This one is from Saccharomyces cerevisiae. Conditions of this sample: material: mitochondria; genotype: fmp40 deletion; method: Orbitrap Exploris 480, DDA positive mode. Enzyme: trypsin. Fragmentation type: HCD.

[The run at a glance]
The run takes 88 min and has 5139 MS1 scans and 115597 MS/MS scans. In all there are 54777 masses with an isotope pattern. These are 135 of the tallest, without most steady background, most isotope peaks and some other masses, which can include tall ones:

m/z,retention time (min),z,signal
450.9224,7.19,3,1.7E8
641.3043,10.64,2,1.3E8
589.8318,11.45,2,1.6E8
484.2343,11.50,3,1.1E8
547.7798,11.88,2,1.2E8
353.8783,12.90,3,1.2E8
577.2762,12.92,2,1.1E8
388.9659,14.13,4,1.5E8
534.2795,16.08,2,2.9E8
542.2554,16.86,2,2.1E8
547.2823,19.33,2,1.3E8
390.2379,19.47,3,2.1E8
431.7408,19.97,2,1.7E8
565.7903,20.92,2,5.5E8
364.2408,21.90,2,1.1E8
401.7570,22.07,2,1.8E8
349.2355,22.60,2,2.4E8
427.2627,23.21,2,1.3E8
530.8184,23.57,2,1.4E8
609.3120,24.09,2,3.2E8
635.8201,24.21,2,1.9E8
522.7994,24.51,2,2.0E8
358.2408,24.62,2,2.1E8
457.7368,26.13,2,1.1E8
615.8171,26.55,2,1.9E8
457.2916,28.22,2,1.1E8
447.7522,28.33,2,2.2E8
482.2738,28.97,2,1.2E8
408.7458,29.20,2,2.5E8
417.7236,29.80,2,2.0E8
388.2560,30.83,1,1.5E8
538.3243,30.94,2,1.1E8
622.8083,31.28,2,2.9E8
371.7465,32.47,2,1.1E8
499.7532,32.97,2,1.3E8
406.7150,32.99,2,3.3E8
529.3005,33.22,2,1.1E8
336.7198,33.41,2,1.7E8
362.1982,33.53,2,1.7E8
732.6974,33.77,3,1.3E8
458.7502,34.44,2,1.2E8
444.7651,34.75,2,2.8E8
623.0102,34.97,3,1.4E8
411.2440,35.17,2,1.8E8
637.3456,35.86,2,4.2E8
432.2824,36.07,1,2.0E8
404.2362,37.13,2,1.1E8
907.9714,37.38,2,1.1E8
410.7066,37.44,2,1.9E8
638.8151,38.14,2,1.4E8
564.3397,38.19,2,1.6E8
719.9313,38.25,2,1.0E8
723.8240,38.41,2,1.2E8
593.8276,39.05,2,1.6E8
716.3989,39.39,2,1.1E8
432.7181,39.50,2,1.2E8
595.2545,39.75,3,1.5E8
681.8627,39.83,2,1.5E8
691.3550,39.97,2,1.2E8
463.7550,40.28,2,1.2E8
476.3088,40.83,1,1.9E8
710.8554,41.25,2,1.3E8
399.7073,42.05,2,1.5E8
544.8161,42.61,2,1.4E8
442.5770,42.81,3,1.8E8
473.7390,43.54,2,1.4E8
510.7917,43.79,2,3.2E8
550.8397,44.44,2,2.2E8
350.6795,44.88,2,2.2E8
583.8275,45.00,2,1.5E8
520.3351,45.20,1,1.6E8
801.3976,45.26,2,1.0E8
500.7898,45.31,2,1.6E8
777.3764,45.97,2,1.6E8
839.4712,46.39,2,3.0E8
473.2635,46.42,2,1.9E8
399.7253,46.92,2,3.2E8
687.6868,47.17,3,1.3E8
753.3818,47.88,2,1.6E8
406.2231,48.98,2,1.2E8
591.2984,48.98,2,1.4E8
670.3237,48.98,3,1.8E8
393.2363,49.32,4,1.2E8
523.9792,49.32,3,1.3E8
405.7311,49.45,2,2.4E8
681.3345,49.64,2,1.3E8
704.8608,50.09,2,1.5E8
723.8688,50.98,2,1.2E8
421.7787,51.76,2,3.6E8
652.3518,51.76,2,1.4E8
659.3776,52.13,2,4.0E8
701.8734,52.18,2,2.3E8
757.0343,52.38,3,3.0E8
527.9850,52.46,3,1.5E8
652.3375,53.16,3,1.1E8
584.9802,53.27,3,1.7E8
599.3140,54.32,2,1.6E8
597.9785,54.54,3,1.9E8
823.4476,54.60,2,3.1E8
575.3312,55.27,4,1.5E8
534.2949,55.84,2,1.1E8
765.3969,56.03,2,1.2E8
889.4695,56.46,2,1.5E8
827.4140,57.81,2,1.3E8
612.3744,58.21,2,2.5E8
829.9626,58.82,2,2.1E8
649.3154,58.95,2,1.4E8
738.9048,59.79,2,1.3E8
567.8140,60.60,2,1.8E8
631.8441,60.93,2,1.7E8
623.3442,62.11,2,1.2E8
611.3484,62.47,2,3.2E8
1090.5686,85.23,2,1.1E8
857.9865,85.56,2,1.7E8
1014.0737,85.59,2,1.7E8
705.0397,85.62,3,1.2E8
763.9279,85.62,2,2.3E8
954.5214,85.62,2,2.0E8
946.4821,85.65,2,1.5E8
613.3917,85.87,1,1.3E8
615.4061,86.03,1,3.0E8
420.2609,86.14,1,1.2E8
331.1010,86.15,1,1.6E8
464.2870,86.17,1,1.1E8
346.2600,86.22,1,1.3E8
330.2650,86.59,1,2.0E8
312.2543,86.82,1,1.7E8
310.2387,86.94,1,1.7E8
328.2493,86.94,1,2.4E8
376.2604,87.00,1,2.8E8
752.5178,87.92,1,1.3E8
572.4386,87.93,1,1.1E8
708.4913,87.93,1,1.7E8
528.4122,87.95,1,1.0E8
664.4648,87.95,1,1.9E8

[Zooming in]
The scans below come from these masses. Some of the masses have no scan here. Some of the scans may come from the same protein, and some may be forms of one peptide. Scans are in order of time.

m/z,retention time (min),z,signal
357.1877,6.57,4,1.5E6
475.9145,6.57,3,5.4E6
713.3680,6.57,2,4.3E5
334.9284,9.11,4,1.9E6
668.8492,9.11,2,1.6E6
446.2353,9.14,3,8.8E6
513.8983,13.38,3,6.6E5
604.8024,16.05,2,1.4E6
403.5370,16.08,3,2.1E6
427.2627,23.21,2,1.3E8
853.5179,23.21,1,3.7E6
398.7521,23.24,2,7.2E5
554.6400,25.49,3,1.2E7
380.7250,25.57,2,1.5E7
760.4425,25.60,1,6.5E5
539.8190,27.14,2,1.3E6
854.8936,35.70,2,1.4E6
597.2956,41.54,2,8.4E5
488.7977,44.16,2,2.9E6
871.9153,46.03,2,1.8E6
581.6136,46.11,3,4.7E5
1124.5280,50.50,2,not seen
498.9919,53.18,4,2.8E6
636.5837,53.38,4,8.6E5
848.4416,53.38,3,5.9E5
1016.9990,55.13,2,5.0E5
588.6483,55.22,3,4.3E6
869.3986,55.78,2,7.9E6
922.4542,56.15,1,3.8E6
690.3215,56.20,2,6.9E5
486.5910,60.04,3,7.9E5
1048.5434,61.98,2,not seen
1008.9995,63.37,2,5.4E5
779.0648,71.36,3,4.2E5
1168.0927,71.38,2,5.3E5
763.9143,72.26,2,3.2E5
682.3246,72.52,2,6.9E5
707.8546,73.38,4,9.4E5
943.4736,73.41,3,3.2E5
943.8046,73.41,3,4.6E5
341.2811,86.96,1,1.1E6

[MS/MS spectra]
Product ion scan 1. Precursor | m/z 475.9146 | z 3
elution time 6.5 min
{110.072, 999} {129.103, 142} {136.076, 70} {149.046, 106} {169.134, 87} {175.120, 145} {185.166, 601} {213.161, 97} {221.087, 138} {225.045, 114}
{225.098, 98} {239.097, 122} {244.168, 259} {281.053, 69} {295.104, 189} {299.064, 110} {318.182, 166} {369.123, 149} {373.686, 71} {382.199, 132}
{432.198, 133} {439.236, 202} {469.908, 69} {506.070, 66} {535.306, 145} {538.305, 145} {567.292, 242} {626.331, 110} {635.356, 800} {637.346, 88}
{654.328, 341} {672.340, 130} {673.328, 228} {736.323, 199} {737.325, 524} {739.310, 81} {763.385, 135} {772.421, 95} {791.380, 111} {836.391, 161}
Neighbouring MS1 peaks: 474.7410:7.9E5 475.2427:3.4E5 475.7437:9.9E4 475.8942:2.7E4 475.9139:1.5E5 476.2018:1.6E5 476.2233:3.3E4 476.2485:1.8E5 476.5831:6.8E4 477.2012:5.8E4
Possible identities: {"RPSPESHPVTYR": 0.99}
Source protein: Small ribosomal subunit protein mS35 (RSM24, Q03976)
Explained peaks:
| m/z | ion |
|---|---|
| 110.072 | immonium H |
| 136.076 | immonium Y |
| 175.120 | y_1 |
| 225.098 | internal SH |
| 318.182 | y_5^2 |
| 439.236 | y_3 |
| 469.908 | precursor-H2O^3 |
| 538.305 | y_4 |
| 567.292 | b_5 |
| 626.331 | a_6 |
| 635.356 | y_5 |
| 654.328 | b_6 |
| 763.385 | a_7 |
| 772.421 | y_6 |
| 791.380 | b_7 |

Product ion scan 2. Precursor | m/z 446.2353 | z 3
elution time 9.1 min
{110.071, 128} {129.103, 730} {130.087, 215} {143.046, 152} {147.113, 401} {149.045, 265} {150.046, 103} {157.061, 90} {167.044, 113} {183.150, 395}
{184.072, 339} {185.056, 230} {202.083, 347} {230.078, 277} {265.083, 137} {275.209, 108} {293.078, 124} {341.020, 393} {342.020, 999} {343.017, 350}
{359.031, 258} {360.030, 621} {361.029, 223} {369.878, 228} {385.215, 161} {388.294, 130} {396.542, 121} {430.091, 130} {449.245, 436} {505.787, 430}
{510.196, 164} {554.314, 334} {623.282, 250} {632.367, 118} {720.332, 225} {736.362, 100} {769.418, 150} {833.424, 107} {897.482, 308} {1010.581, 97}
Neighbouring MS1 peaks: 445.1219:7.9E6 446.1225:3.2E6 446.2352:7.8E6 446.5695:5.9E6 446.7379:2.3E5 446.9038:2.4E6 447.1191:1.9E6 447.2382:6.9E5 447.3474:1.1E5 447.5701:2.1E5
Possible identities: {"NDPLGAHEDIKK": 0.99}
Source protein: Mitochondrial import receptor subunit TOM70 (TOM70, P07213)
Explained peaks:
| m/z | ion |
|---|---|
| 110.071 | immonium H |
| 129.103 | y_1-H2O |
| 130.087 | y_1-NH3 |
| 147.113 | y_1 |
| 202.083 | a_2 |
| 230.078 | b_2 |
| 275.209 | y_2 |
| 369.878 | y_10^3 |
| 385.215 | y_6^2 |
| 388.294 | y_3 |
| 449.245 | y_8^2 |
| 505.787 | y_9^2 |
| 554.314 | y_10^2 |
| 632.367 | y_5 |
| 769.418 | y_6 |
| 897.482 | y_8 |

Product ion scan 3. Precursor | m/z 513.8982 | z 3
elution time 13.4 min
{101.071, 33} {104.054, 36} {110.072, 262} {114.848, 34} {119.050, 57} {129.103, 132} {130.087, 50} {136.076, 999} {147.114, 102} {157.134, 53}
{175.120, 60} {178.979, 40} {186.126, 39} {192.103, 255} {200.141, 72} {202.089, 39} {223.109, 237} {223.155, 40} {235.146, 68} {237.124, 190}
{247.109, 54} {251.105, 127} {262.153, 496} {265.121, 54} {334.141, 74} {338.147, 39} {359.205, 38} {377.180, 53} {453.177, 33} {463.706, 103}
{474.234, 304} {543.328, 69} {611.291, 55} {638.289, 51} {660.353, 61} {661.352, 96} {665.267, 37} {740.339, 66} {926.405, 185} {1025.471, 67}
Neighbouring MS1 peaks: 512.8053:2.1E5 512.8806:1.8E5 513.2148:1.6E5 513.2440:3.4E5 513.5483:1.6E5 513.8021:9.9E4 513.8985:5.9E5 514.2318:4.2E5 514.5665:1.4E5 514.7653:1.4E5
Possible identities: {"YTSYVGEEHPN(deam)SR": 0.99}
Source protein: Small ribosomal subunit protein mS35 (RSM24, Q03976)
Explained peaks:
| m/z | ion |
|---|---|
| 110.072 | immonium H |
| 136.076 | immonium Y |
| 175.120 | y_1 |
| 223.109 | internal SY-CO |
| 237.124 | a_2 |
| 247.109 | b_2-H2O |
| 251.105 | internal SY |
| 262.153 | y_2 |
| 265.121 | b_2 |
| 334.141 | b_3-H2O |
| 377.180 | y_3 |
| 453.177 | internal GEEH |
| 463.706 | y_8^2 |
| 474.234 | y_4 |
| 611.291 | y_5 |
| 638.289 | y_11^2 |
| 740.339 | y_6 |
| 926.405 | y_8 |
| 1025.471 | y_9 |

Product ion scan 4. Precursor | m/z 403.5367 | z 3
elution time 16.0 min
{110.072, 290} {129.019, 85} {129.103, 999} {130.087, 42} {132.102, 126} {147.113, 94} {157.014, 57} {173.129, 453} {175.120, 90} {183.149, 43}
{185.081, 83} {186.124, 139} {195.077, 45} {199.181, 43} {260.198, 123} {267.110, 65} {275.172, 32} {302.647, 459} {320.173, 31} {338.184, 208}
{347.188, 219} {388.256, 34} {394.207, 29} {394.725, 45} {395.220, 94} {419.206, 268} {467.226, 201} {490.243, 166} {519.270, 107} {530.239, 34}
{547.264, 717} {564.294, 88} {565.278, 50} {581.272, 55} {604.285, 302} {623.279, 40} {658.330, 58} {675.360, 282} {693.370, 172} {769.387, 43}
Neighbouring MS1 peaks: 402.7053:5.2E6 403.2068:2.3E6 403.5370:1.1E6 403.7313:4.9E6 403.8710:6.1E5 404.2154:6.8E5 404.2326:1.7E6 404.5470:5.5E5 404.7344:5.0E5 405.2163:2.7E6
Relative to scan 2, this peptide measures about 128.10 Da lighter. The peaks in common include scan 2's y_1. Shifted by that mass: scan 2's y_3 to 260.198 (y_2 here), y_8 to 769.387 (y_7 here).
Possible identities: {"NDPLGAHEDIK": 0.90}
Source protein: Mitochondrial import receptor subunit TOM70 (TOM70, P07213)
Explained peaks:
| m/z | ion |
|---|---|
| 110.072 | immonium H |
| 129.103 | y_1-H2O |
| 130.087 | y_1-NH3 |
| 147.113 | y_1 |
| 260.198 | y_2 |
| 769.387 | y_7 |
Probable co-eluting peptide: RFDAGKI [z=2] - y_1 132.102, y_4 388.256, b_3 419.206, b_4 490.243, b_5 547.264, b_6 675.360

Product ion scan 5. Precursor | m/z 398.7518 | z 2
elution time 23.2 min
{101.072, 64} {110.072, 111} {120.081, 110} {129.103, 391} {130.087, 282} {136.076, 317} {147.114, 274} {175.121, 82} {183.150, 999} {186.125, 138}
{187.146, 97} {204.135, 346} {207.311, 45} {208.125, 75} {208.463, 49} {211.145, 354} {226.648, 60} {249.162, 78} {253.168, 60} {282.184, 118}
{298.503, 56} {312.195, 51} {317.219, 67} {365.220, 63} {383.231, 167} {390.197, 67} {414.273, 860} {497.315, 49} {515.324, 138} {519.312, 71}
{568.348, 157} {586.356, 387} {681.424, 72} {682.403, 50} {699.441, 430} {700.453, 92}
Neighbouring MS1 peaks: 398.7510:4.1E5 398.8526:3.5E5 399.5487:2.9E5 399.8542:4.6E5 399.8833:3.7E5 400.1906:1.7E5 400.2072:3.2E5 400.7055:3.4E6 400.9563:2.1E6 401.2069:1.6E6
Possible identities: {"PLATPIGK": 0.99}
Source protein: Isocitrate dehydrogenase [NAD] subunit 2, mitochondrial (IDH2, P28241)
Explained peaks:
| m/z | ion |
|---|---|
| 129.103 | y_1-H2O |
| 130.087 | y_1-NH3 |
| 147.114 | y_1 |
| 183.150 | a_2 |
| 186.125 | y_2-H2O |
| 204.135 | y_2 |
| 211.145 | b_2 |
| 249.162 | y_5-H2O^2 |
| 282.184 | b_3 |
| 312.195 | internal TPI |
| 317.219 | y_3 |
| 365.220 | b_4-H2O |
| 383.231 | b_4 |
| 414.273 | y_4 |
| 497.315 | y_5-H2O |
| 515.324 | y_5 |
| 568.348 | y_6-H2O |
| 586.356 | y_6 |
| 681.424 | y_7-H2O |
| 699.441 | y_7 |

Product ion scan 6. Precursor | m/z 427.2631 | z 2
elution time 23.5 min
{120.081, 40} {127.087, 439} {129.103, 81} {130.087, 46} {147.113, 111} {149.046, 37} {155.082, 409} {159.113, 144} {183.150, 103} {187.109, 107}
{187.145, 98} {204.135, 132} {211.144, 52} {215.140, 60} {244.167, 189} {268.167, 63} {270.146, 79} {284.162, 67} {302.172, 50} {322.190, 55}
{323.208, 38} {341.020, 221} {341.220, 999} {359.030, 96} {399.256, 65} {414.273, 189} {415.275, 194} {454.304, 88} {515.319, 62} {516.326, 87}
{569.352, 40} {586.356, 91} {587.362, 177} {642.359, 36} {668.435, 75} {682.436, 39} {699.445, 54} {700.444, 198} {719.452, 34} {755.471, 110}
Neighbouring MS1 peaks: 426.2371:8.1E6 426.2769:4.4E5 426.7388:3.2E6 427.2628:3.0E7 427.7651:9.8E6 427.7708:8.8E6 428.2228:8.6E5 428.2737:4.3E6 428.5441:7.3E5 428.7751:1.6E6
Compared with scan 5, the neutral mass is about 57.02 Da heavier. The two peak together, so the shorter may have broken off the longer in the ion source. Shared peaks include scan 5's y_1, y_2, y_4, y_5, y_6 and y_7. Shifted by that mass: scan 5's b_2 to 268.167 (b_3 here).
Possible identities: {"GPLATPIGK": 0.99}
Source protein: Isocitrate dehydrogenase [NAD] subunit 2, mitochondrial (IDH2, P28241)
Explained peaks:
| m/z | ion |
|---|---|
| 127.087 | a_2 |
| 129.103 | y_1-H2O |
| 130.087 | y_1-NH3 |
| 147.113 | y_1 |
| 155.082 | b_2 |
| 183.150 | internal PL-CO |
| 187.109 | y_2-NH3 |
| 204.135 | y_2 |
| 211.144 | internal PL |
| 268.167 | b_3 |
| 270.146 | internal ATP |
| 341.220 | y_7-H2O^2 |
| 414.273 | y_4 |
| 515.319 | y_5 |
| 586.356 | y_6 |
| 699.445 | y_7 |

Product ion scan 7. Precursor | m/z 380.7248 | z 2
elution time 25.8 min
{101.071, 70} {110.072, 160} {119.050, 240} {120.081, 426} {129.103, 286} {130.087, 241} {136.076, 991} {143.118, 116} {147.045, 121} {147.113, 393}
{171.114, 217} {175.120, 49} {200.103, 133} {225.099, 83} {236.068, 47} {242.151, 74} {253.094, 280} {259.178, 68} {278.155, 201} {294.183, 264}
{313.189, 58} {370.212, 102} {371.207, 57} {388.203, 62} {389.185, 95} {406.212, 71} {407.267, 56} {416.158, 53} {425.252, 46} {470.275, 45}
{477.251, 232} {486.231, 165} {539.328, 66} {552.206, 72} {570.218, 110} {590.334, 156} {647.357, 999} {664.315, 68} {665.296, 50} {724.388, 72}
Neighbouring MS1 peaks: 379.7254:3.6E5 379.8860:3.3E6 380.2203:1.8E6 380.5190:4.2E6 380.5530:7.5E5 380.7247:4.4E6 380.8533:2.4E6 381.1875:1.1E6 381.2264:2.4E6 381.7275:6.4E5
Possible identities: {"IGLAQMK": 0.99}
Source protein: Mitochondrial import receptor subunit TOM70 (TOM70, P07213)
Explained peaks:
| m/z | ion |
|---|---|
| 101.071 | immonium Q |
| 129.103 | y_1-H2O |
| 130.087 | y_1-NH3 |
| 143.118 | a_2 |
| 147.113 | y_1 |
| 171.114 | b_2 |
| 242.151 | internal GLA |
| 278.155 | y_2 |
| 313.189 | internal LAQ |
| 370.212 | internal GLAQ |
| 388.203 | y_3-H2O |
| 389.185 | y_3-NH3 |
| 406.212 | y_3 |
| 477.251 | y_4 |
| 590.334 | y_5 |
| 647.357 | y_6 |

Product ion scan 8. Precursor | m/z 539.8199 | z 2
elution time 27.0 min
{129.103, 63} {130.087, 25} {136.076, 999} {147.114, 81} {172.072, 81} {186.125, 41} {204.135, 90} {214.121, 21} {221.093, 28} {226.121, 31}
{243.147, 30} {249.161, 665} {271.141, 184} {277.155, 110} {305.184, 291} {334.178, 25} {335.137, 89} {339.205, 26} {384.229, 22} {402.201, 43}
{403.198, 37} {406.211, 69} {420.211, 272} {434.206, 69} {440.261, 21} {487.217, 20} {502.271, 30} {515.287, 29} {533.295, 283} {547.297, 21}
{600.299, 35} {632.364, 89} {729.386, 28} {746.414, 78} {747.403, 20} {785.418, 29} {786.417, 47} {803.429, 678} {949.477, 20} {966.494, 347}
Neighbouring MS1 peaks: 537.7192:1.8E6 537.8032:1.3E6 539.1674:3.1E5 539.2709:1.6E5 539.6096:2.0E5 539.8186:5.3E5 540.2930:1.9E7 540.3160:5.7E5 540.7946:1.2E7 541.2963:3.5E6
Possible identities: {"LYRVELTGK": 0.45}
Source protein: Vacuolar membrane protein PEP3 (PEP3, P27801), if the peptide is right
Explained peaks:
| m/z | ion |
|---|---|
| 129.103 | y_1-H2O |
| 130.087 | y_1-NH3 |
| 136.076 | immonium Y |
| 147.114 | y_1 |
| 186.125 | y_2-H2O |
| 204.135 | y_2 |
| 249.161 | a_2 |
| 277.155 | b_2 |
| 305.184 | y_3 |
| 515.287 | b_4-NH3 |
Probable co-eluting peptide: IYGNVIDTGK [z=2] - b_3 334.178, y_4 420.211, y_5 533.295, y_6 632.364, y_8 803.429, y_9 966.494

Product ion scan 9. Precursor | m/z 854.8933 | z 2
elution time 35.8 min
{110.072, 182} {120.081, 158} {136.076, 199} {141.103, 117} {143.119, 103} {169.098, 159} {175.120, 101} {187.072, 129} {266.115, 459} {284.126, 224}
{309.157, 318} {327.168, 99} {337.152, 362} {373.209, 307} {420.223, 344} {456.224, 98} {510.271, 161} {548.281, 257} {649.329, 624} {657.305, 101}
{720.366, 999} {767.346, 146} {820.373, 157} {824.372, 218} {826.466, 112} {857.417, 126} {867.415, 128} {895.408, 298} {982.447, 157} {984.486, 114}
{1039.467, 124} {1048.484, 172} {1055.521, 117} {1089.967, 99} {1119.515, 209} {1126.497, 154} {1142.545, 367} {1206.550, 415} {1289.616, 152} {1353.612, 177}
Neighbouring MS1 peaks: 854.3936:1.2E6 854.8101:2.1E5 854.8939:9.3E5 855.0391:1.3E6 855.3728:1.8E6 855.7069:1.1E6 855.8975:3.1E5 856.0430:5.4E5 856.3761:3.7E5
Possible identities: {"EGPAFSADLYM(ox)HPEK selected as M+1": 0.99}
Source protein: Small ribosomal subunit protein mS35 (RSM24, Q03976)
Explained peaks:
| m/z | ion |
|---|---|
| 110.072 | immonium H |
| 120.081 | immonium F |
| 136.076 | immonium Y |
| 187.072 | b_2 |
| 266.115 | b_3-H2O |
| 284.126 | b_3 |
| 337.152 | b_4-H2O |
| 373.209 | y_3 |
| 510.271 | y_4 |
| 657.305 | y_5 |
| 820.373 | y_6 |
| 984.486 | y_8-CH4SO |
| 1048.484 | y_8 |
| 1055.521 | y_9-CH4SO |
| 1119.515 | y_9 |
| 1206.550 | y_10 |
| 1289.616 | y_11-CH4SO |
| 1353.612 | y_11 |

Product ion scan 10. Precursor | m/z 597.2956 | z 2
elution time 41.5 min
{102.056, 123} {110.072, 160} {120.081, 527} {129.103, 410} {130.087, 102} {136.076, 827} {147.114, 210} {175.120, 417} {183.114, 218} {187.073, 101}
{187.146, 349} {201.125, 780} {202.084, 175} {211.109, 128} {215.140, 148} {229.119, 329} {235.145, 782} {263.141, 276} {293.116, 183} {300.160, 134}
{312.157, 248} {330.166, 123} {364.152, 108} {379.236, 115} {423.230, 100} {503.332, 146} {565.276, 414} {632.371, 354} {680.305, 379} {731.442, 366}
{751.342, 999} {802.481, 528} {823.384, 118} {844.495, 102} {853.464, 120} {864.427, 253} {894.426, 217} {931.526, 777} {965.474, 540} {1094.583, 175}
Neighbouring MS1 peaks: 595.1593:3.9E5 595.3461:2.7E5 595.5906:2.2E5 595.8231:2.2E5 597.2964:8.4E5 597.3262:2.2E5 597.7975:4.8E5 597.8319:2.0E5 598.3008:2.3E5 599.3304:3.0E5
Possible identities: {"EVTIADFNER": 0.99}
Source protein: Lysine--tRNA ligase, mitochondrial (MSK1, P32048)
Explained peaks:
| m/z | ion |
|---|---|
| 102.056 | a_1 |
| 120.081 | immonium F |
| 175.120 | y_1 |
| 187.073 | internal AD |
| 187.146 | internal TI-CO |
| 201.125 | a_2 |
| 211.109 | b_2-H2O |
| 215.140 | internal TI |
| 229.119 | b_2 |
| 312.157 | b_3-H2O |
| 330.166 | b_3 |
| 565.276 | y_4 |
| 680.305 | y_5 |
| 751.342 | y_6 |
| 864.427 | y_7 |
| 965.474 | y_8 |

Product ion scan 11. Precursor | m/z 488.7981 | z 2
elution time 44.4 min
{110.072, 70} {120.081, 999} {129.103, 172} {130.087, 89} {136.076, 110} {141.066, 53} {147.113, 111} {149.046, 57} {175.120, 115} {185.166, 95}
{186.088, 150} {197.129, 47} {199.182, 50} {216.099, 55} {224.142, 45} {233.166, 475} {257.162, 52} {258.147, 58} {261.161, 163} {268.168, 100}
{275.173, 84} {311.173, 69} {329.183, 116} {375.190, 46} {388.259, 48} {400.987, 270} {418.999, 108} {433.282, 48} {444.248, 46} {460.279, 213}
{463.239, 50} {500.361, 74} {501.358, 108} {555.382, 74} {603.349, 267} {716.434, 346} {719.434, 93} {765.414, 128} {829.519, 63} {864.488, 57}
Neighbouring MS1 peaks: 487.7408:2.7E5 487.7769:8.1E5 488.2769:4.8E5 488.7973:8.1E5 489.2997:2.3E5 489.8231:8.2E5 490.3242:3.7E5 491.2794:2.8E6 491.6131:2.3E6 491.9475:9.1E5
Possible identities: {"FLITNLQK": 0.99}
Source protein: Lysine--tRNA ligase, mitochondrial (MSK1, P32048)
Explained peaks:
| m/z | ion |
|---|---|
| 120.081 | immonium F |
| 129.103 | y_1-H2O |
| 130.087 | y_1-NH3 |
| 147.113 | y_1 |
| 216.099 | internal TN |
| 233.166 | a_2 |
| 257.162 | y_2-H2O |
| 258.147 | y_2-NH3 |
| 261.161 | b_2 |
| 275.173 | y_2 |
| 311.173 | internal ITN-H2O |
| 329.183 | internal ITN |
| 388.259 | y_3 |
| 603.349 | y_5 |
| 716.434 | y_6 |
| 829.519 | y_7 |

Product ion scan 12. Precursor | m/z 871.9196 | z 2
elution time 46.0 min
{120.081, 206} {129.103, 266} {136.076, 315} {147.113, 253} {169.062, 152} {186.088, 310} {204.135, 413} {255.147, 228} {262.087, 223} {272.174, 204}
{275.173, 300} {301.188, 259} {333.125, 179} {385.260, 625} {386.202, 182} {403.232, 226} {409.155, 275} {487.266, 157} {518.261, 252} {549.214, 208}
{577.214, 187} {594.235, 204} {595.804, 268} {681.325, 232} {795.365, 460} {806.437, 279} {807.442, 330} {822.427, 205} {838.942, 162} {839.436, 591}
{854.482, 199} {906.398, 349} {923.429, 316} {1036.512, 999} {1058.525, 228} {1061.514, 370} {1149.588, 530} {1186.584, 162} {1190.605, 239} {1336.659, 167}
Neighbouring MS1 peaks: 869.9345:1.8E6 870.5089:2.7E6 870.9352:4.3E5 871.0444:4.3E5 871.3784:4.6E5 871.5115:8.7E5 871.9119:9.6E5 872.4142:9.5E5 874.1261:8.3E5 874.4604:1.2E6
Possible identities: {"GQM(ox)NFILQNYDQAGK": 0.99}
Source protein: Mitochondrial import receptor subunit TOM70 (TOM70, P07213)
Explained peaks:
| m/z | ion |
|---|---|
| 120.081 | immonium F |
| 129.103 | y_1-H2O |
| 136.076 | immonium Y |
| 147.113 | y_1 |
| 169.062 | b_2-NH3 |
| 186.088 | b_2 |
| 204.135 | y_2 |
| 262.087 | internal M(ox)N |
| 275.173 | y_3 |
| 333.125 | b_3 |
| 386.202 | y_4-NH3 |
| 403.232 | y_4 |
| 409.155 | internal M(ox)NF |
| 518.261 | y_5 |
| 577.214 | b_5-NH3 |
| 594.235 | b_5 |
| 681.325 | y_6 |
| 795.365 | y_7 |
| 906.398 | y_8-NH3 |
| 923.429 | y_8 |
| 1036.512 | y_9 |
| 1149.588 | y_10 |

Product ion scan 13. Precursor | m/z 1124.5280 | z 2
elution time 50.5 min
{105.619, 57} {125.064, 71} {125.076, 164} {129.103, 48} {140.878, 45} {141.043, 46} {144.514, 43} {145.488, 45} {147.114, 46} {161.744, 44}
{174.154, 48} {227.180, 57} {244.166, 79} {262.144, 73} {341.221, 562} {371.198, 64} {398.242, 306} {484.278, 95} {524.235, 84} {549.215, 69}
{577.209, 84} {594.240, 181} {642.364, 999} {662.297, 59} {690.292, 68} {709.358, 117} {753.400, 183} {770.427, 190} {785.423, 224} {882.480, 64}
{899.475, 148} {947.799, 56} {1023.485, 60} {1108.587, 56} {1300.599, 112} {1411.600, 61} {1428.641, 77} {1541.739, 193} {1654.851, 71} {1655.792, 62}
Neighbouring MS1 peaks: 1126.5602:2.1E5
Against scan 12, the neutral mass is about 505.22 Da heavier. The peaks in common include scan 12's b_5 and y_1. Shifted by that mass: scan 12's y_2 to 709.358 (y_6 here), y_5 to 1023.485 (y_9 here), y_7 to 1300.599 (y_11 here), y_8 to 1428.641 (y_12 here), y_9 to 1541.739 (y_13 here).
Possible identities: {"GQM(ox)NFILQNYDQAGKDFDK": 0.99}
Source protein: Mitochondrial import receptor subunit TOM70 (TOM70, P07213)
Explained peaks:
| m/z | ion |
|---|---|
| 129.103 | y_1-H2O |
| 147.114 | y_1 |
| 262.144 | y_2 |
| 524.235 | y_4 |
| 577.209 | b_5-NH3 |
| 594.240 | b_5 |
| 690.292 | b_6-NH3 |
| 709.358 | y_6 |
| 1023.485 | y_9 |
| 1300.599 | y_11 |
| 1411.600 | y_12-NH3 |
| 1428.641 | y_12 |
| 1541.739 | y_13 |
| 1654.851 | y_14 |

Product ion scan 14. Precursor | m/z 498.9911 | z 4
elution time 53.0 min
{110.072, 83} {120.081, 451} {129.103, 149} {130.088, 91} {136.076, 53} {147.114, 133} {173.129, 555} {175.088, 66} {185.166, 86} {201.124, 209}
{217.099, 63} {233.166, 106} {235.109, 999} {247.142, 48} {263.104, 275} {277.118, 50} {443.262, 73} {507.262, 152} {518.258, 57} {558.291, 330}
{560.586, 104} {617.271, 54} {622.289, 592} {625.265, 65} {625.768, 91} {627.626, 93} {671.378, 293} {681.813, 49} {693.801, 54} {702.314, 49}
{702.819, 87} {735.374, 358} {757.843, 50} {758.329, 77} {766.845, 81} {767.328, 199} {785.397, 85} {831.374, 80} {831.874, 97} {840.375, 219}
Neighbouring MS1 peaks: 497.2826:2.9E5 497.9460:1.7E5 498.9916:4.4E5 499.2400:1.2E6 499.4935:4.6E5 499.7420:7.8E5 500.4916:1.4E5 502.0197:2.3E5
Possible identities: {"ISIFEAVHGSAPDIAGQDK plus a calcium ion in place of two protons (+37.947 Da), site not determined": 0.40}
Source protein: Isocitrate dehydrogenase [NAD] subunit 2, mitochondrial (IDH2, P28241), if the peptide is right
Explained peaks:
| m/z | ion |
|---|---|
| 110.072 | immonium H |
| 120.081 | immonium F |
| 129.103 | y_1-H2O |
| 130.088 | y_1-NH3 |
| 147.114 | y_1 |
| 173.129 | a_2 |
| 201.124 | b_2 |
| 443.262 | b_4-H2O |
| 518.258 | y_5 |
| 560.586 | y_16^3 |
| 617.271 | y_12^2 |
| 681.813 | b_13^2 |
| 693.801 | y_14-NH3^2 |
| 702.314 | y_14^2 |
| 757.843 | y_15-H2O^2 |
| 758.329 | y_15-NH3^2 |
| 766.845 | y_15^2 |
| 831.374 | y_16-H2O^2 |
| 831.874 | y_16-NH3^2 |
| 840.375 | y_16^2 |

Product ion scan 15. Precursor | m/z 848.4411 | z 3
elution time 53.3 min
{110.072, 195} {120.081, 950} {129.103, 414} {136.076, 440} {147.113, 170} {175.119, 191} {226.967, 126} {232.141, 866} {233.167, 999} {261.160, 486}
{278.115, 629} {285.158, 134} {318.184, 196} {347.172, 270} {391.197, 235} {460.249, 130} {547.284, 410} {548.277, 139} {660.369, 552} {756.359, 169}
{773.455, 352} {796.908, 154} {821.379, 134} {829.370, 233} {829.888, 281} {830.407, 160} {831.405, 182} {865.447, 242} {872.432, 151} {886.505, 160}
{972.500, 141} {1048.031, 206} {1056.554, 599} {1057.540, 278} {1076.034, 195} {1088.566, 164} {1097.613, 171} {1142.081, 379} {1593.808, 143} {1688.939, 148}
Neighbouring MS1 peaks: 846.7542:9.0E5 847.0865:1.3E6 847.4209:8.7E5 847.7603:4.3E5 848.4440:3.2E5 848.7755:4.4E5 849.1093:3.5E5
Possible identities: {"FLGNPATLHHEDNPNLLLSIN(deam)GR": 0.99}
Source protein: Lysine--tRNA ligase, mitochondrial (MSK1, P32048)
Explained peaks:
| m/z | ion |
|---|---|
| 110.072 | immonium H |
| 120.081 | immonium F |
| 175.119 | y_1 |
| 232.141 | y_2 |
| 233.167 | a_2 |
| 261.160 | b_2 |
| 285.158 | internal LGN |
| 318.184 | b_3 |
| 347.172 | y_3 |
| 460.249 | y_4 |
| 547.284 | y_5 |
| 660.369 | y_6 |
| 773.455 | y_7 |
| 796.908 | y_14^2 |
| 865.447 | y_15^2 |
| 972.500 | y_17^2 |
| 1048.031 | y_19-NH3^2 |
| 1056.554 | y_19^2 |
| 1088.566 | b_10 |
| 1142.081 | y_21^2 |

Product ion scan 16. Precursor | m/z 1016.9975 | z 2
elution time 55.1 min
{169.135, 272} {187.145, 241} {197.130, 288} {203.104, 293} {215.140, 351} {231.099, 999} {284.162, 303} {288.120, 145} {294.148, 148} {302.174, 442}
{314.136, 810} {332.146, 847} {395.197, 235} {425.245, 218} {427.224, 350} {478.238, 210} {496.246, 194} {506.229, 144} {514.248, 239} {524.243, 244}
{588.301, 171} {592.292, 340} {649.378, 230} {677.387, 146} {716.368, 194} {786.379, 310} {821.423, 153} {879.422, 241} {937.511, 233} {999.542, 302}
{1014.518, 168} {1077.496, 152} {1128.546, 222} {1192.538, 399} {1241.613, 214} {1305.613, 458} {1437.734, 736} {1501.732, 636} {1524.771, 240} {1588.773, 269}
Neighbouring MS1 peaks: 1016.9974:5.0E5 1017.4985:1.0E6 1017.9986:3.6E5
Possible identities: {"TETLSPVIDYQYVETM(ox)K": 0.99}
Source protein: Lysine--tRNA ligase, mitochondrial (MSK1, P32048)
Explained peaks:
| m/z | ion |
|---|---|
| 169.135 | internal PV-CO |
| 187.145 | internal TL-CO |
| 197.130 | internal PV |
| 203.104 | a_2 |
| 215.140 | internal TL |
| 231.099 | b_2 |
| 284.162 | internal SPV |
| 294.148 | y_2 |
| 302.174 | internal TLS |
| 314.136 | b_3-H2O |
| 332.146 | b_3 |
| 395.197 | y_3 |
| 425.245 | internal PVID |
| 427.224 | b_4-H2O |
| 506.229 | y_4-H2O |
| 514.248 | b_5-H2O |
| 524.243 | y_4 |
| 588.301 | internal PVIDY |
| 716.368 | internal PVIDYQ |
| 786.379 | y_6 |
| 1077.496 | y_8 |
| 1192.538 | y_9 |
| 1241.613 | y_10-CH4SO |
| 1305.613 | y_10 |
| 1437.734 | y_12-CH4SO |
| 1501.732 | y_12 |
| 1524.771 | y_13-CH4SO |
| 1588.773 | y_13 |

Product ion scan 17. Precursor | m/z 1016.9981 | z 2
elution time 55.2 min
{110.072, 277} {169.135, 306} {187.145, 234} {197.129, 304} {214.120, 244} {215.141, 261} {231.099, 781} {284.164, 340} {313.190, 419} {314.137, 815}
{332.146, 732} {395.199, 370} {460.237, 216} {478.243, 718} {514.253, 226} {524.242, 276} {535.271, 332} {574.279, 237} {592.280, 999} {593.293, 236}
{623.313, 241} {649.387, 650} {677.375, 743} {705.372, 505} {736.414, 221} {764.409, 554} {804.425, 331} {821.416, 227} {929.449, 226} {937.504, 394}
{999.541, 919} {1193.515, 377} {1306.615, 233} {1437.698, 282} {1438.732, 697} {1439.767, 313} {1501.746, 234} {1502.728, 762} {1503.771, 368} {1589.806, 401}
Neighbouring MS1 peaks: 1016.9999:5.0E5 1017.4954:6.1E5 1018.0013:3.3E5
The same precursor as scan 16 and at about the same time. Shared peaks include that scan's b_2, b_3, y_3, y_4 and y_12.
Possible identities: {"TETLSPVIDYQYVETM(ox)K": 0.90}
Source protein: Lysine--tRNA ligase, mitochondrial (MSK1, P32048)
Explained peaks:
| m/z | ion |
|---|---|
| 231.099 | b_2 |
| 284.164 | internal SPV |
| 314.137 | b_3-H2O |
| 332.146 | b_3 |
| 395.199 | y_3 |
| 514.253 | b_5-H2O |
| 524.242 | y_4 |
| 623.313 | y_5 |
| 1501.746 | y_12 |

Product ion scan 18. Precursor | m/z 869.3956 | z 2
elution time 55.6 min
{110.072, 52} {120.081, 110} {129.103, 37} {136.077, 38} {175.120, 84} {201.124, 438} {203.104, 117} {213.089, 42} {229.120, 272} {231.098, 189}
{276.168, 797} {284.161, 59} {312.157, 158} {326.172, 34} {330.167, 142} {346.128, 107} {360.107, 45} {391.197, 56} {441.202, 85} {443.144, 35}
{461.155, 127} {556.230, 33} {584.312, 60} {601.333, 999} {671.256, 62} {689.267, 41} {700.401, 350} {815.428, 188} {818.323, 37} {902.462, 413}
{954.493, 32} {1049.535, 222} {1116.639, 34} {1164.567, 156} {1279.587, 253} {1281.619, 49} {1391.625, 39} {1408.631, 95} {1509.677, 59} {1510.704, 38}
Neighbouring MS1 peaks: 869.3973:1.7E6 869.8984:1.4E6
Possible identities: {"DLTEDDFSDVPLDTR": 0.99}
Source protein: Small ribosomal subunit protein mS35 (RSM24, Q03976)
Explained peaks:
| m/z | ion |
|---|---|
| 120.081 | immonium F |
| 175.120 | y_1 |
| 201.124 | a_2 |
| 203.104 | internal TE-CO |
| 213.089 | internal TE-H2O |
| 229.120 | b_2 |
| 231.098 | internal TE |
| 276.168 | y_2 |
| 312.157 | b_3-H2O |
| 326.172 | internal PLD |
| 330.167 | b_3 |
| 346.128 | internal TED |
| 360.107 | internal EDD |
| 391.197 | y_3 |
| 441.202 | b_4-H2O |
| 461.155 | internal TEDD |
| 556.230 | b_5-H2O |
| 584.312 | y_5-NH3 |
| 601.333 | y_5 |
| 671.256 | b_6-H2O |
| 689.267 | b_6 |
| 700.401 | y_6 |
| 815.428 | y_7 |
| 818.323 | b_7-H2O |
| 902.462 | y_8 |
| 1049.535 | y_9 |
| 1164.567 | y_10 |
| 1279.587 | y_11 |
| 1408.631 | y_12 |
| 1509.677 | y_13 |

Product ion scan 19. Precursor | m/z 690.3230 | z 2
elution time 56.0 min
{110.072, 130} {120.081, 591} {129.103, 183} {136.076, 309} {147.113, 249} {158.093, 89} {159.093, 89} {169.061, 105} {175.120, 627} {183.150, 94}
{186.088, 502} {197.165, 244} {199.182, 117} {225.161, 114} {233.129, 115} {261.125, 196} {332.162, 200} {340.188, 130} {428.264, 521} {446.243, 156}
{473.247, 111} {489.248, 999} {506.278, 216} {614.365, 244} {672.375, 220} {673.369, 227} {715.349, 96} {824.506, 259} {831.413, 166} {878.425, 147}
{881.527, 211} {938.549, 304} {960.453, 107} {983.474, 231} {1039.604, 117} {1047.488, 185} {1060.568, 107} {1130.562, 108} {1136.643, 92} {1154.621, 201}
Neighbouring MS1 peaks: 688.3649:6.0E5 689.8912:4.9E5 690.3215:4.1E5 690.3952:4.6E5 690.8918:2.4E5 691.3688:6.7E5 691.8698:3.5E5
Possible identities: {"ANFSEYM(ox)NFLK": 0.99}
Source protein: Lysine--tRNA ligase, mitochondrial (MSK1, P32048)
Explained peaks:
| m/z | ion |
|---|---|
| 120.081 | immonium F |
| 129.103 | y_1-H2O |
| 136.076 | immonium Y |
| 147.113 | y_1 |
| 158.093 | a_2 |
| 169.061 | b_2-NH3 |
| 186.088 | b_2 |
| 831.413 | y_6 |
| 960.453 | y_7 |
| 1047.488 | y_8 |
| 1130.562 | y_9-CH4SO |

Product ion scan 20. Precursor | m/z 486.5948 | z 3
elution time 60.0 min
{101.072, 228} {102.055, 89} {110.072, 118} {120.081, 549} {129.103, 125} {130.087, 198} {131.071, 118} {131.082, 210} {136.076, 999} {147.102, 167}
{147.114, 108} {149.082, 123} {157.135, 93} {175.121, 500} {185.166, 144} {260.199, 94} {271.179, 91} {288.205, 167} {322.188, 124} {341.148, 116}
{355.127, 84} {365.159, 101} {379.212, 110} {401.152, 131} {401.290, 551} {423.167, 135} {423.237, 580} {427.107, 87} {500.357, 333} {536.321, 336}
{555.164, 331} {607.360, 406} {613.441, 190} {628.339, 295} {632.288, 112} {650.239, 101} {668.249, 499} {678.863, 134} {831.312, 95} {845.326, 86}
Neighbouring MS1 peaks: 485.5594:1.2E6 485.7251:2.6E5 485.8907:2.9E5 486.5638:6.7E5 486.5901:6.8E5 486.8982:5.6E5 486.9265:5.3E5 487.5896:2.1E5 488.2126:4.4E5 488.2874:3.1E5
Possible identities: {"TTYENVDLVLIR with a sodium ion in place of a proton (+21.982 Da) (unlocalised)": 0.90}
Source protein: Isocitrate dehydrogenase [NAD] subunit 2, mitochondrial (IDH2, P28241)
Explained peaks:
| m/z | ion |
|---|---|
| 136.076 | immonium Y |
| 175.121 | y_1 |
| 271.179 | y_2-NH3 |
| 288.205 | y_2 |
| 401.290 | y_3 |
| 500.357 | y_4 |
| 613.441 | y_5 |
| 628.339 | y_10^2 |
| 678.863 | y_11^2 |
| 845.326 | b_7 |

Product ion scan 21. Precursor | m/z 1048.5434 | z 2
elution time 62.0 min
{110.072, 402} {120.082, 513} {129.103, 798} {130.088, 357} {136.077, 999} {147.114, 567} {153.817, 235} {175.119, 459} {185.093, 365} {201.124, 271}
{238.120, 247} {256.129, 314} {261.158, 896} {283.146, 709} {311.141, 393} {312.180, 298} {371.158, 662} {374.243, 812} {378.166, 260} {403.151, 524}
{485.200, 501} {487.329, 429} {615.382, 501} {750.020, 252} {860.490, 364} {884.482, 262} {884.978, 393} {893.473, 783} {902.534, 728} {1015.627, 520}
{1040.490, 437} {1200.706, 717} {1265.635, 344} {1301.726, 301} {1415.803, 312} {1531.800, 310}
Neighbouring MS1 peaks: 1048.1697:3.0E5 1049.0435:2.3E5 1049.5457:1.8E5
Possible identities: {"YFPSADNTGQLSSLQILNK": 0.99}
Source protein: Lysine--tRNA ligase, mitochondrial (MSK1, P32048)
Explained peaks:
| m/z | ion |
|---|---|
| 120.082 | immonium F |
| 129.103 | y_1-H2O |
| 130.088 | y_1-NH3 |
| 136.077 | immonium Y |
| 147.114 | y_1 |
| 185.093 | internal PS |
| 201.124 | internal LS |
| 261.158 | y_2 |
| 283.146 | a_2 |
| 311.141 | b_2 |
| 371.158 | internal PSAD |
| 374.243 | y_3 |
| 485.200 | internal PSADN |
| 487.329 | y_4 |
| 615.382 | y_5 |
| 884.482 | y_17-H2O^2 |
| 884.978 | y_17-NH3^2 |
| 893.473 | y_17^2 |
| 902.534 | y_8 |
| 1015.627 | y_9 |
| 1200.706 | y_11 |
| 1415.803 | y_13 |

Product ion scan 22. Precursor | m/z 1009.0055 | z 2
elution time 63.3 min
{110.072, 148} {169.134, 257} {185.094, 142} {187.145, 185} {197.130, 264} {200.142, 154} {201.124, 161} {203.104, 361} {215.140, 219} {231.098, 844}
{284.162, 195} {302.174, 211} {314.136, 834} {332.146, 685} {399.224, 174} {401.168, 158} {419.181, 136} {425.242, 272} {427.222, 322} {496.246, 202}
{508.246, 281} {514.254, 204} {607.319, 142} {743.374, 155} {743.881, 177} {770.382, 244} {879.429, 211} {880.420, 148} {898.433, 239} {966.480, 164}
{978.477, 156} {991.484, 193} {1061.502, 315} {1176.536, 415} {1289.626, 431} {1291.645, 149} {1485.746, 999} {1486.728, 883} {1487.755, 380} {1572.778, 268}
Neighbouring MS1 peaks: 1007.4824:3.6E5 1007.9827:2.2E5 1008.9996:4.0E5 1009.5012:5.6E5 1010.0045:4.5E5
Compared with scan 16, the neutral mass is about 15.98 Da lighter. Shared peaks include that scan's b_2 and b_3. Shifted by that mass: scan 16's y_4 to 508.246, y_6 to 770.382, y_8 to 1061.502, y_9 to 1176.536, y_10 to 1289.626.
Possible identities: {"TETLSPVIDYQYVETMK": 0.99}
Source protein: Lysine--tRNA ligase, mitochondrial (MSK1, P32048)
Explained peaks:
| m/z | ion |
|---|---|
| 169.134 | internal PV-CO |
| 185.094 | internal SP |
| 187.145 | internal TL-CO |
| 197.130 | internal PV |
| 201.124 | internal LS |
| 203.104 | a_2 |
| 215.140 | internal TL |
| 231.098 | b_2 |
| 284.162 | internal SPV |
| 302.174 | internal TLS |
| 314.136 | b_3-H2O |
| 332.146 | b_3 |
| 399.224 | internal TLSP |
| 425.242 | internal PVID |
| 427.222 | b_4-H2O |
| 508.246 | y_4 |
| 514.254 | b_5-H2O |
| 607.319 | y_5 |
| 743.374 | y_12^2 |
| 743.881 | y_12^2+i |
| 770.382 | y_6 |
| 880.420 | y_7-H2O |
| 898.433 | y_7 |
| 1061.502 | y_8 |
| 1176.536 | y_9 |
| 1289.626 | y_10 |
| 1485.746 | y_12 |
| 1572.778 | y_13 |

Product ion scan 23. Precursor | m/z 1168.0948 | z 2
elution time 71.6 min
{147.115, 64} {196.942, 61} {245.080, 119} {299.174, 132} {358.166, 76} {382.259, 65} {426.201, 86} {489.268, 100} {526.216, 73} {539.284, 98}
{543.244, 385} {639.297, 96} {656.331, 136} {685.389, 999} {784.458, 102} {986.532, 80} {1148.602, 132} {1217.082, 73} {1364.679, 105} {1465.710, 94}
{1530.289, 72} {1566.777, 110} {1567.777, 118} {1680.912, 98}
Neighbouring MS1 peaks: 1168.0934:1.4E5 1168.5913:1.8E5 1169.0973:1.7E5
Possible identities: {"DELNALLTTSEYSNVPVNDIK": 0.99}
Source protein: Small ribosomal subunit protein mS35 (RSM24, Q03976)
Explained peaks:
| m/z | ion |
|---|---|
| 147.115 | y_1 |
| 245.080 | b_2 |
| 299.174 | internal LNA |
| 358.166 | b_3 |
| 426.201 | internal PVND |
| 489.268 | y_4 |
| 526.216 | b_5-NH3 |
| 539.284 | internal PVNDI |
| 543.244 | b_5 |
| 639.297 | b_6-NH3 |
| 656.331 | b_6 |
| 685.389 | y_6 |
| 784.458 | y_7 |
| 1148.602 | y_10 |
| 1364.679 | y_12 |
| 1465.710 | y_13 |
| 1566.777 | y_14 |
| 1567.777 | y_14+i |

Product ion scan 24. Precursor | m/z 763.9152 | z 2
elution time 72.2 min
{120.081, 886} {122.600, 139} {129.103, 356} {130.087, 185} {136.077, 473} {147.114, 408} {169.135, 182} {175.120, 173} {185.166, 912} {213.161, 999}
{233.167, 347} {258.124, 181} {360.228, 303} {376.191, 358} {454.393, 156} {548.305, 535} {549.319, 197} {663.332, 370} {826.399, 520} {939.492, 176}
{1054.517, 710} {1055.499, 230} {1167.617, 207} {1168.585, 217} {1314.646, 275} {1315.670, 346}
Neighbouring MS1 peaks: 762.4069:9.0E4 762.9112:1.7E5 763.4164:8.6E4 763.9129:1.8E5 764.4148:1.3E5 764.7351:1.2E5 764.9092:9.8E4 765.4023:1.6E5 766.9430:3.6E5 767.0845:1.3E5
Possible identities: {"IVFIDLYN(deam)GSSGLK": 0.99}
Source protein: Lysine--tRNA ligase, mitochondrial (MSK1, P32048)
Explained peaks:
| m/z | ion |
|---|---|
| 120.081 | immonium F |
| 129.103 | y_1-H2O |
| 130.087 | y_1-NH3 |
| 136.077 | immonium Y |
| 147.114 | y_1 |
| 185.166 | a_2 |
| 213.161 | b_2 |
| 360.228 | b_3 |
| 376.191 | internal FID |
| 548.305 | y_6 |
| 663.332 | y_7 |
| 826.399 | y_8 |
| 939.492 | y_9 |
| 1054.517 | y_10 |
| 1314.646 | y_12 |

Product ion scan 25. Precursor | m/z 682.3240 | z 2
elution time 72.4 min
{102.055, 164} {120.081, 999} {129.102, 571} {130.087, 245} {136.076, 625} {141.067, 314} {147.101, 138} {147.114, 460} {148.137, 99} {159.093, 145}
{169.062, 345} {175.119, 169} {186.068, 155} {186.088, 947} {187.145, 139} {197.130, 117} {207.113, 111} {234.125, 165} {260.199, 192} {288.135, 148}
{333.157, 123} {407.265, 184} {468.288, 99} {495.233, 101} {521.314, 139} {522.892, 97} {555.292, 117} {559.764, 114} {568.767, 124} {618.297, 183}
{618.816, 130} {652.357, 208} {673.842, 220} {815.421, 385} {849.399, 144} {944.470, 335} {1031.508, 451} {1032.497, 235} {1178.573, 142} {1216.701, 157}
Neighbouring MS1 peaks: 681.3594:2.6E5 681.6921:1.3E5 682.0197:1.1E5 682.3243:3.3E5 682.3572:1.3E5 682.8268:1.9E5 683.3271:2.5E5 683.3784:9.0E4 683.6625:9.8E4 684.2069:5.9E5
Against scan 19, this peptide measures about 16.00 Da lighter. Recurring here: scan 19's b_2 and y_1. Moved by the same mass: that scan's y_6 to 815.421, y_7 to 944.470, y_8 to 1031.508.
Possible identities: {"ANFSEYMNFLK": 0.99}
Source protein: Lysine--tRNA ligase, mitochondrial (MSK1, P32048)
Explained peaks:
| m/z | ion |
|---|---|
| 102.055 | immonium E |
| 120.081 | immonium F |
| 129.102 | y_1-H2O |
| 130.087 | y_1-NH3 |
| 136.076 | immonium Y |
| 147.114 | y_1 |
| 169.062 | b_2-NH3 |
| 186.088 | b_2 |
| 260.199 | y_2 |
| 333.157 | b_3 |
| 407.265 | y_3 |
| 521.314 | y_4 |
| 652.357 | y_5 |
| 815.421 | y_6 |
| 944.470 | y_7 |
| 1031.508 | y_8 |
| 1178.573 | y_9 |

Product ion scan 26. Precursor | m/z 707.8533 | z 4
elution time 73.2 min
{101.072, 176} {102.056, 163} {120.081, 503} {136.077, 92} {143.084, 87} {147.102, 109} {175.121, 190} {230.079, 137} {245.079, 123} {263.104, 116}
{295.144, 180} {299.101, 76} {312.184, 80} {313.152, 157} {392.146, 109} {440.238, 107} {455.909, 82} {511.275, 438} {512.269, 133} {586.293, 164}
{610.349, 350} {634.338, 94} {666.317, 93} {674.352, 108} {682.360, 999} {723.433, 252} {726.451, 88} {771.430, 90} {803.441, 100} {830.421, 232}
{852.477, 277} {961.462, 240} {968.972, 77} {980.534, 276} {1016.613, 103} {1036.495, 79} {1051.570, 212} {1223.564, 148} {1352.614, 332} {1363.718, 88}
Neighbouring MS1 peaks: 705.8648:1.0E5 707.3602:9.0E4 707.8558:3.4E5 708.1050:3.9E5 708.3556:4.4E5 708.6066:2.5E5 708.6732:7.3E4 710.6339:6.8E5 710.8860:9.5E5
Possible identities: {"DNSLRPFMFDELPSQAQELVAQHR": 0.99}
Source protein: Small ribosomal subunit protein mS35 (RSM24, Q03976)
Explained peaks:
| m/z | ion |
|---|---|
| 101.072 | immonium Q |
| 102.056 | immonium E |
| 120.081 | immonium F |
| 175.121 | y_1 |
| 230.079 | b_2 |
| 245.079 | internal DE |
| 263.104 | internal FD |
| 295.144 | internal PSQ-H2O |
| 299.101 | b_3-H2O |
| 312.184 | y_2 |
| 313.152 | internal PSQ |
| 392.146 | internal FDE |
| 440.238 | y_3 |
| 511.275 | y_4 |
| 586.293 | b_5 |
| 610.349 | y_5 |
| 666.317 | b_6-NH3 |
| 682.360 | y_12^2 |
| 723.433 | y_6 |
| 803.441 | y_14^2 |
| 830.421 | b_7 |
| 852.477 | y_7 |
| 961.462 | b_8 |
| 980.534 | y_8 |
| 1051.570 | y_9 |
| 1223.564 | b_10 |
| 1352.614 | b_11 |
| 1363.718 | y_12 |

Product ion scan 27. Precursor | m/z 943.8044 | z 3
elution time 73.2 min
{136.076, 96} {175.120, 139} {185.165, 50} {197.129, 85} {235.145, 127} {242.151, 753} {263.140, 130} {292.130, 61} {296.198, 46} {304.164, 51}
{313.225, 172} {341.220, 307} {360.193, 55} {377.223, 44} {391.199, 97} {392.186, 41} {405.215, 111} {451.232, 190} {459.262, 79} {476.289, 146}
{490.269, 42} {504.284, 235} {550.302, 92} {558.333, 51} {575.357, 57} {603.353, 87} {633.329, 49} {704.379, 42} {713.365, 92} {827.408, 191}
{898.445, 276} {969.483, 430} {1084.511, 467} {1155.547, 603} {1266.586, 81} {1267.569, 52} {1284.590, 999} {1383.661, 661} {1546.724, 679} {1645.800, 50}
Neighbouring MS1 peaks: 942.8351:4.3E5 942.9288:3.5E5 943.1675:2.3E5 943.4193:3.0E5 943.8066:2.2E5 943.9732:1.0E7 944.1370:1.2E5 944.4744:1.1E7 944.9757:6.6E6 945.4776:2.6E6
Possible identities: {"DNSLRPFMFDELPSQAQELVAQHR selected as M+1": 0.20, "M(ox)SQHKANAYLINTGWTGSSYVSGGKR": 0.10}
Different peptides fit this precursor.
Source protein: Small ribosomal subunit protein mS35 (RSM24, Q03976), if the peptide is right
Explained peaks, taking the likeliest candidate:
| m/z | ion |
|---|---|
| 175.120 | y_1 |

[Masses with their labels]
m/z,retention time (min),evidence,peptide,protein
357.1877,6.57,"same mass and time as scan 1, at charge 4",RPSPESHPVTYR,RSM24
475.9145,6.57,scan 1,RPSPESHPVTYR,RSM24
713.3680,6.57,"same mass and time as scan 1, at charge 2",RPSPESHPVTYR,RSM24
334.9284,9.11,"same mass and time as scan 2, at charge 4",NDPLGAHEDIKK,TOM70
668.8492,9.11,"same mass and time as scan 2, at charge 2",NDPLGAHEDIKK,TOM70
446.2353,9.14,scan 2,NDPLGAHEDIKK,TOM70
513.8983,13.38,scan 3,YTSYVGEEHPN(deam)SR,RSM24
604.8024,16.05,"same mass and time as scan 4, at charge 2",NDPLGAHEDIK,TOM70
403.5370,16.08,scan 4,NDPLGAHEDIK,TOM70
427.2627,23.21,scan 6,GPLATPIGK,IDH2
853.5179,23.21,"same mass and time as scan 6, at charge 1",GPLATPIGK,IDH2
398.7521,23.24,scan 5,PLATPIGK,IDH2
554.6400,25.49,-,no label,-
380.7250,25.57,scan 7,IGLAQMK,TOM70
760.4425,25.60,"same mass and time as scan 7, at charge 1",IGLAQMK,TOM70
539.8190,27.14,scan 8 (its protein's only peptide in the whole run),LYRVELTGK (only a guess),"PEP3, if the peptide is right (rests on one peptide)"
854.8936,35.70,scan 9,EGPAFSADLYM(ox)HPEK selected as M+1,RSM24
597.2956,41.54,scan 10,EVTIADFNER,MSK1
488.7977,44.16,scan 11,FLITNLQK,MSK1
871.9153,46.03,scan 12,GQM(ox)NFILQNYDQAGK,TOM70
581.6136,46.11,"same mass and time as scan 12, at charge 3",GQM(ox)NFILQNYDQAGK,TOM70
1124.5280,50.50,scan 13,GQM(ox)NFILQNYDQAGKDFDK,TOM70
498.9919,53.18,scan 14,ISIFEAVHGSAPDIAGQDK with a calcium ion in place of two protons (+37.947 Da); the site is not settled (only a guess),"IDH2, if the peptide is right"
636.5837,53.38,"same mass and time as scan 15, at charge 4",FLGNPATLHHEDNPNLLLSIN(deam)GR,MSK1
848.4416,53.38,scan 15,FLGNPATLHHEDNPNLLLSIN(deam)GR,MSK1
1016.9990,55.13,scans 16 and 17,TETLSPVIDYQYVETM(ox)K,MSK1
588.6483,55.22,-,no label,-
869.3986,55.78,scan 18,DLTEDDFSDVPLDTR,RSM24
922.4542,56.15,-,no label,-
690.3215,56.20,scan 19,ANFSEYM(ox)NFLK,MSK1
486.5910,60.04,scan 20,"TTYENVDLVLIR and a sodium ion in place of a proton (+21.982 Da), position not fixed by the fragments",IDH2
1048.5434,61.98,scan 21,YFPSADNTGQLSSLQILNK,MSK1
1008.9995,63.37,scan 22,TETLSPVIDYQYVETMK,MSK1
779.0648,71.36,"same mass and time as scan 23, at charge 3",DELNALLTTSEYSNVPVNDIK,RSM24
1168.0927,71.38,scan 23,DELNALLTTSEYSNVPVNDIK,RSM24
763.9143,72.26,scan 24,IVFIDLYN(deam)GSSGLK,MSK1
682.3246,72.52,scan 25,ANFSEYMNFLK,MSK1
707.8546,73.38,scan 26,DNSLRPFMFDELPSQAQELVAQHR,RSM24
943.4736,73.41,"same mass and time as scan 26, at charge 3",DNSLRPFMFDELPSQAQELVAQHR,RSM24
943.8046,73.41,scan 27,DNSLRPFMFDELPSQAQELVAQHR selected as M+1 (only a guess),"RSM24, if the peptide is right"
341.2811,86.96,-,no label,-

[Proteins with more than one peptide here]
- Scans 1, 3, 9, 18, 23 and 26: 6 peptides of Small ribosomal subunit protein mS35 (RSM24, Q03976). These scans cover residues 42-56, 85-105, 126-149, 174-198 and 264-278 of its 319 residues. Scan 27 may belong here too.
- Scans 2, 4, 7, 12 and 13: 5 peptides of Mitochondrial import receptor subunit TOM70 (TOM70, P07213). These scans cover residues 344-355, 404-422 and 546-552 of its 617 residues.
- Scans 5, 6 and 20: 3 peptides of Isocitrate dehydrogenase [NAD] subunit 2, mitochondrial (IDH2, P28241). These scans cover residues 101-109 and 139-150 of its 369 residues. Scan 14 may belong here too.
- Scans 10, 11, 15, 16, 17, 19, 21, 22, 24 and 25: 7 peptides of Lysine--tRNA ligase, mitochondrial (MSK1, P32048). These scans cover residues 74-106, 117-130, 152-162, 342-349, 418-436 and 519-535 of its 576 residues.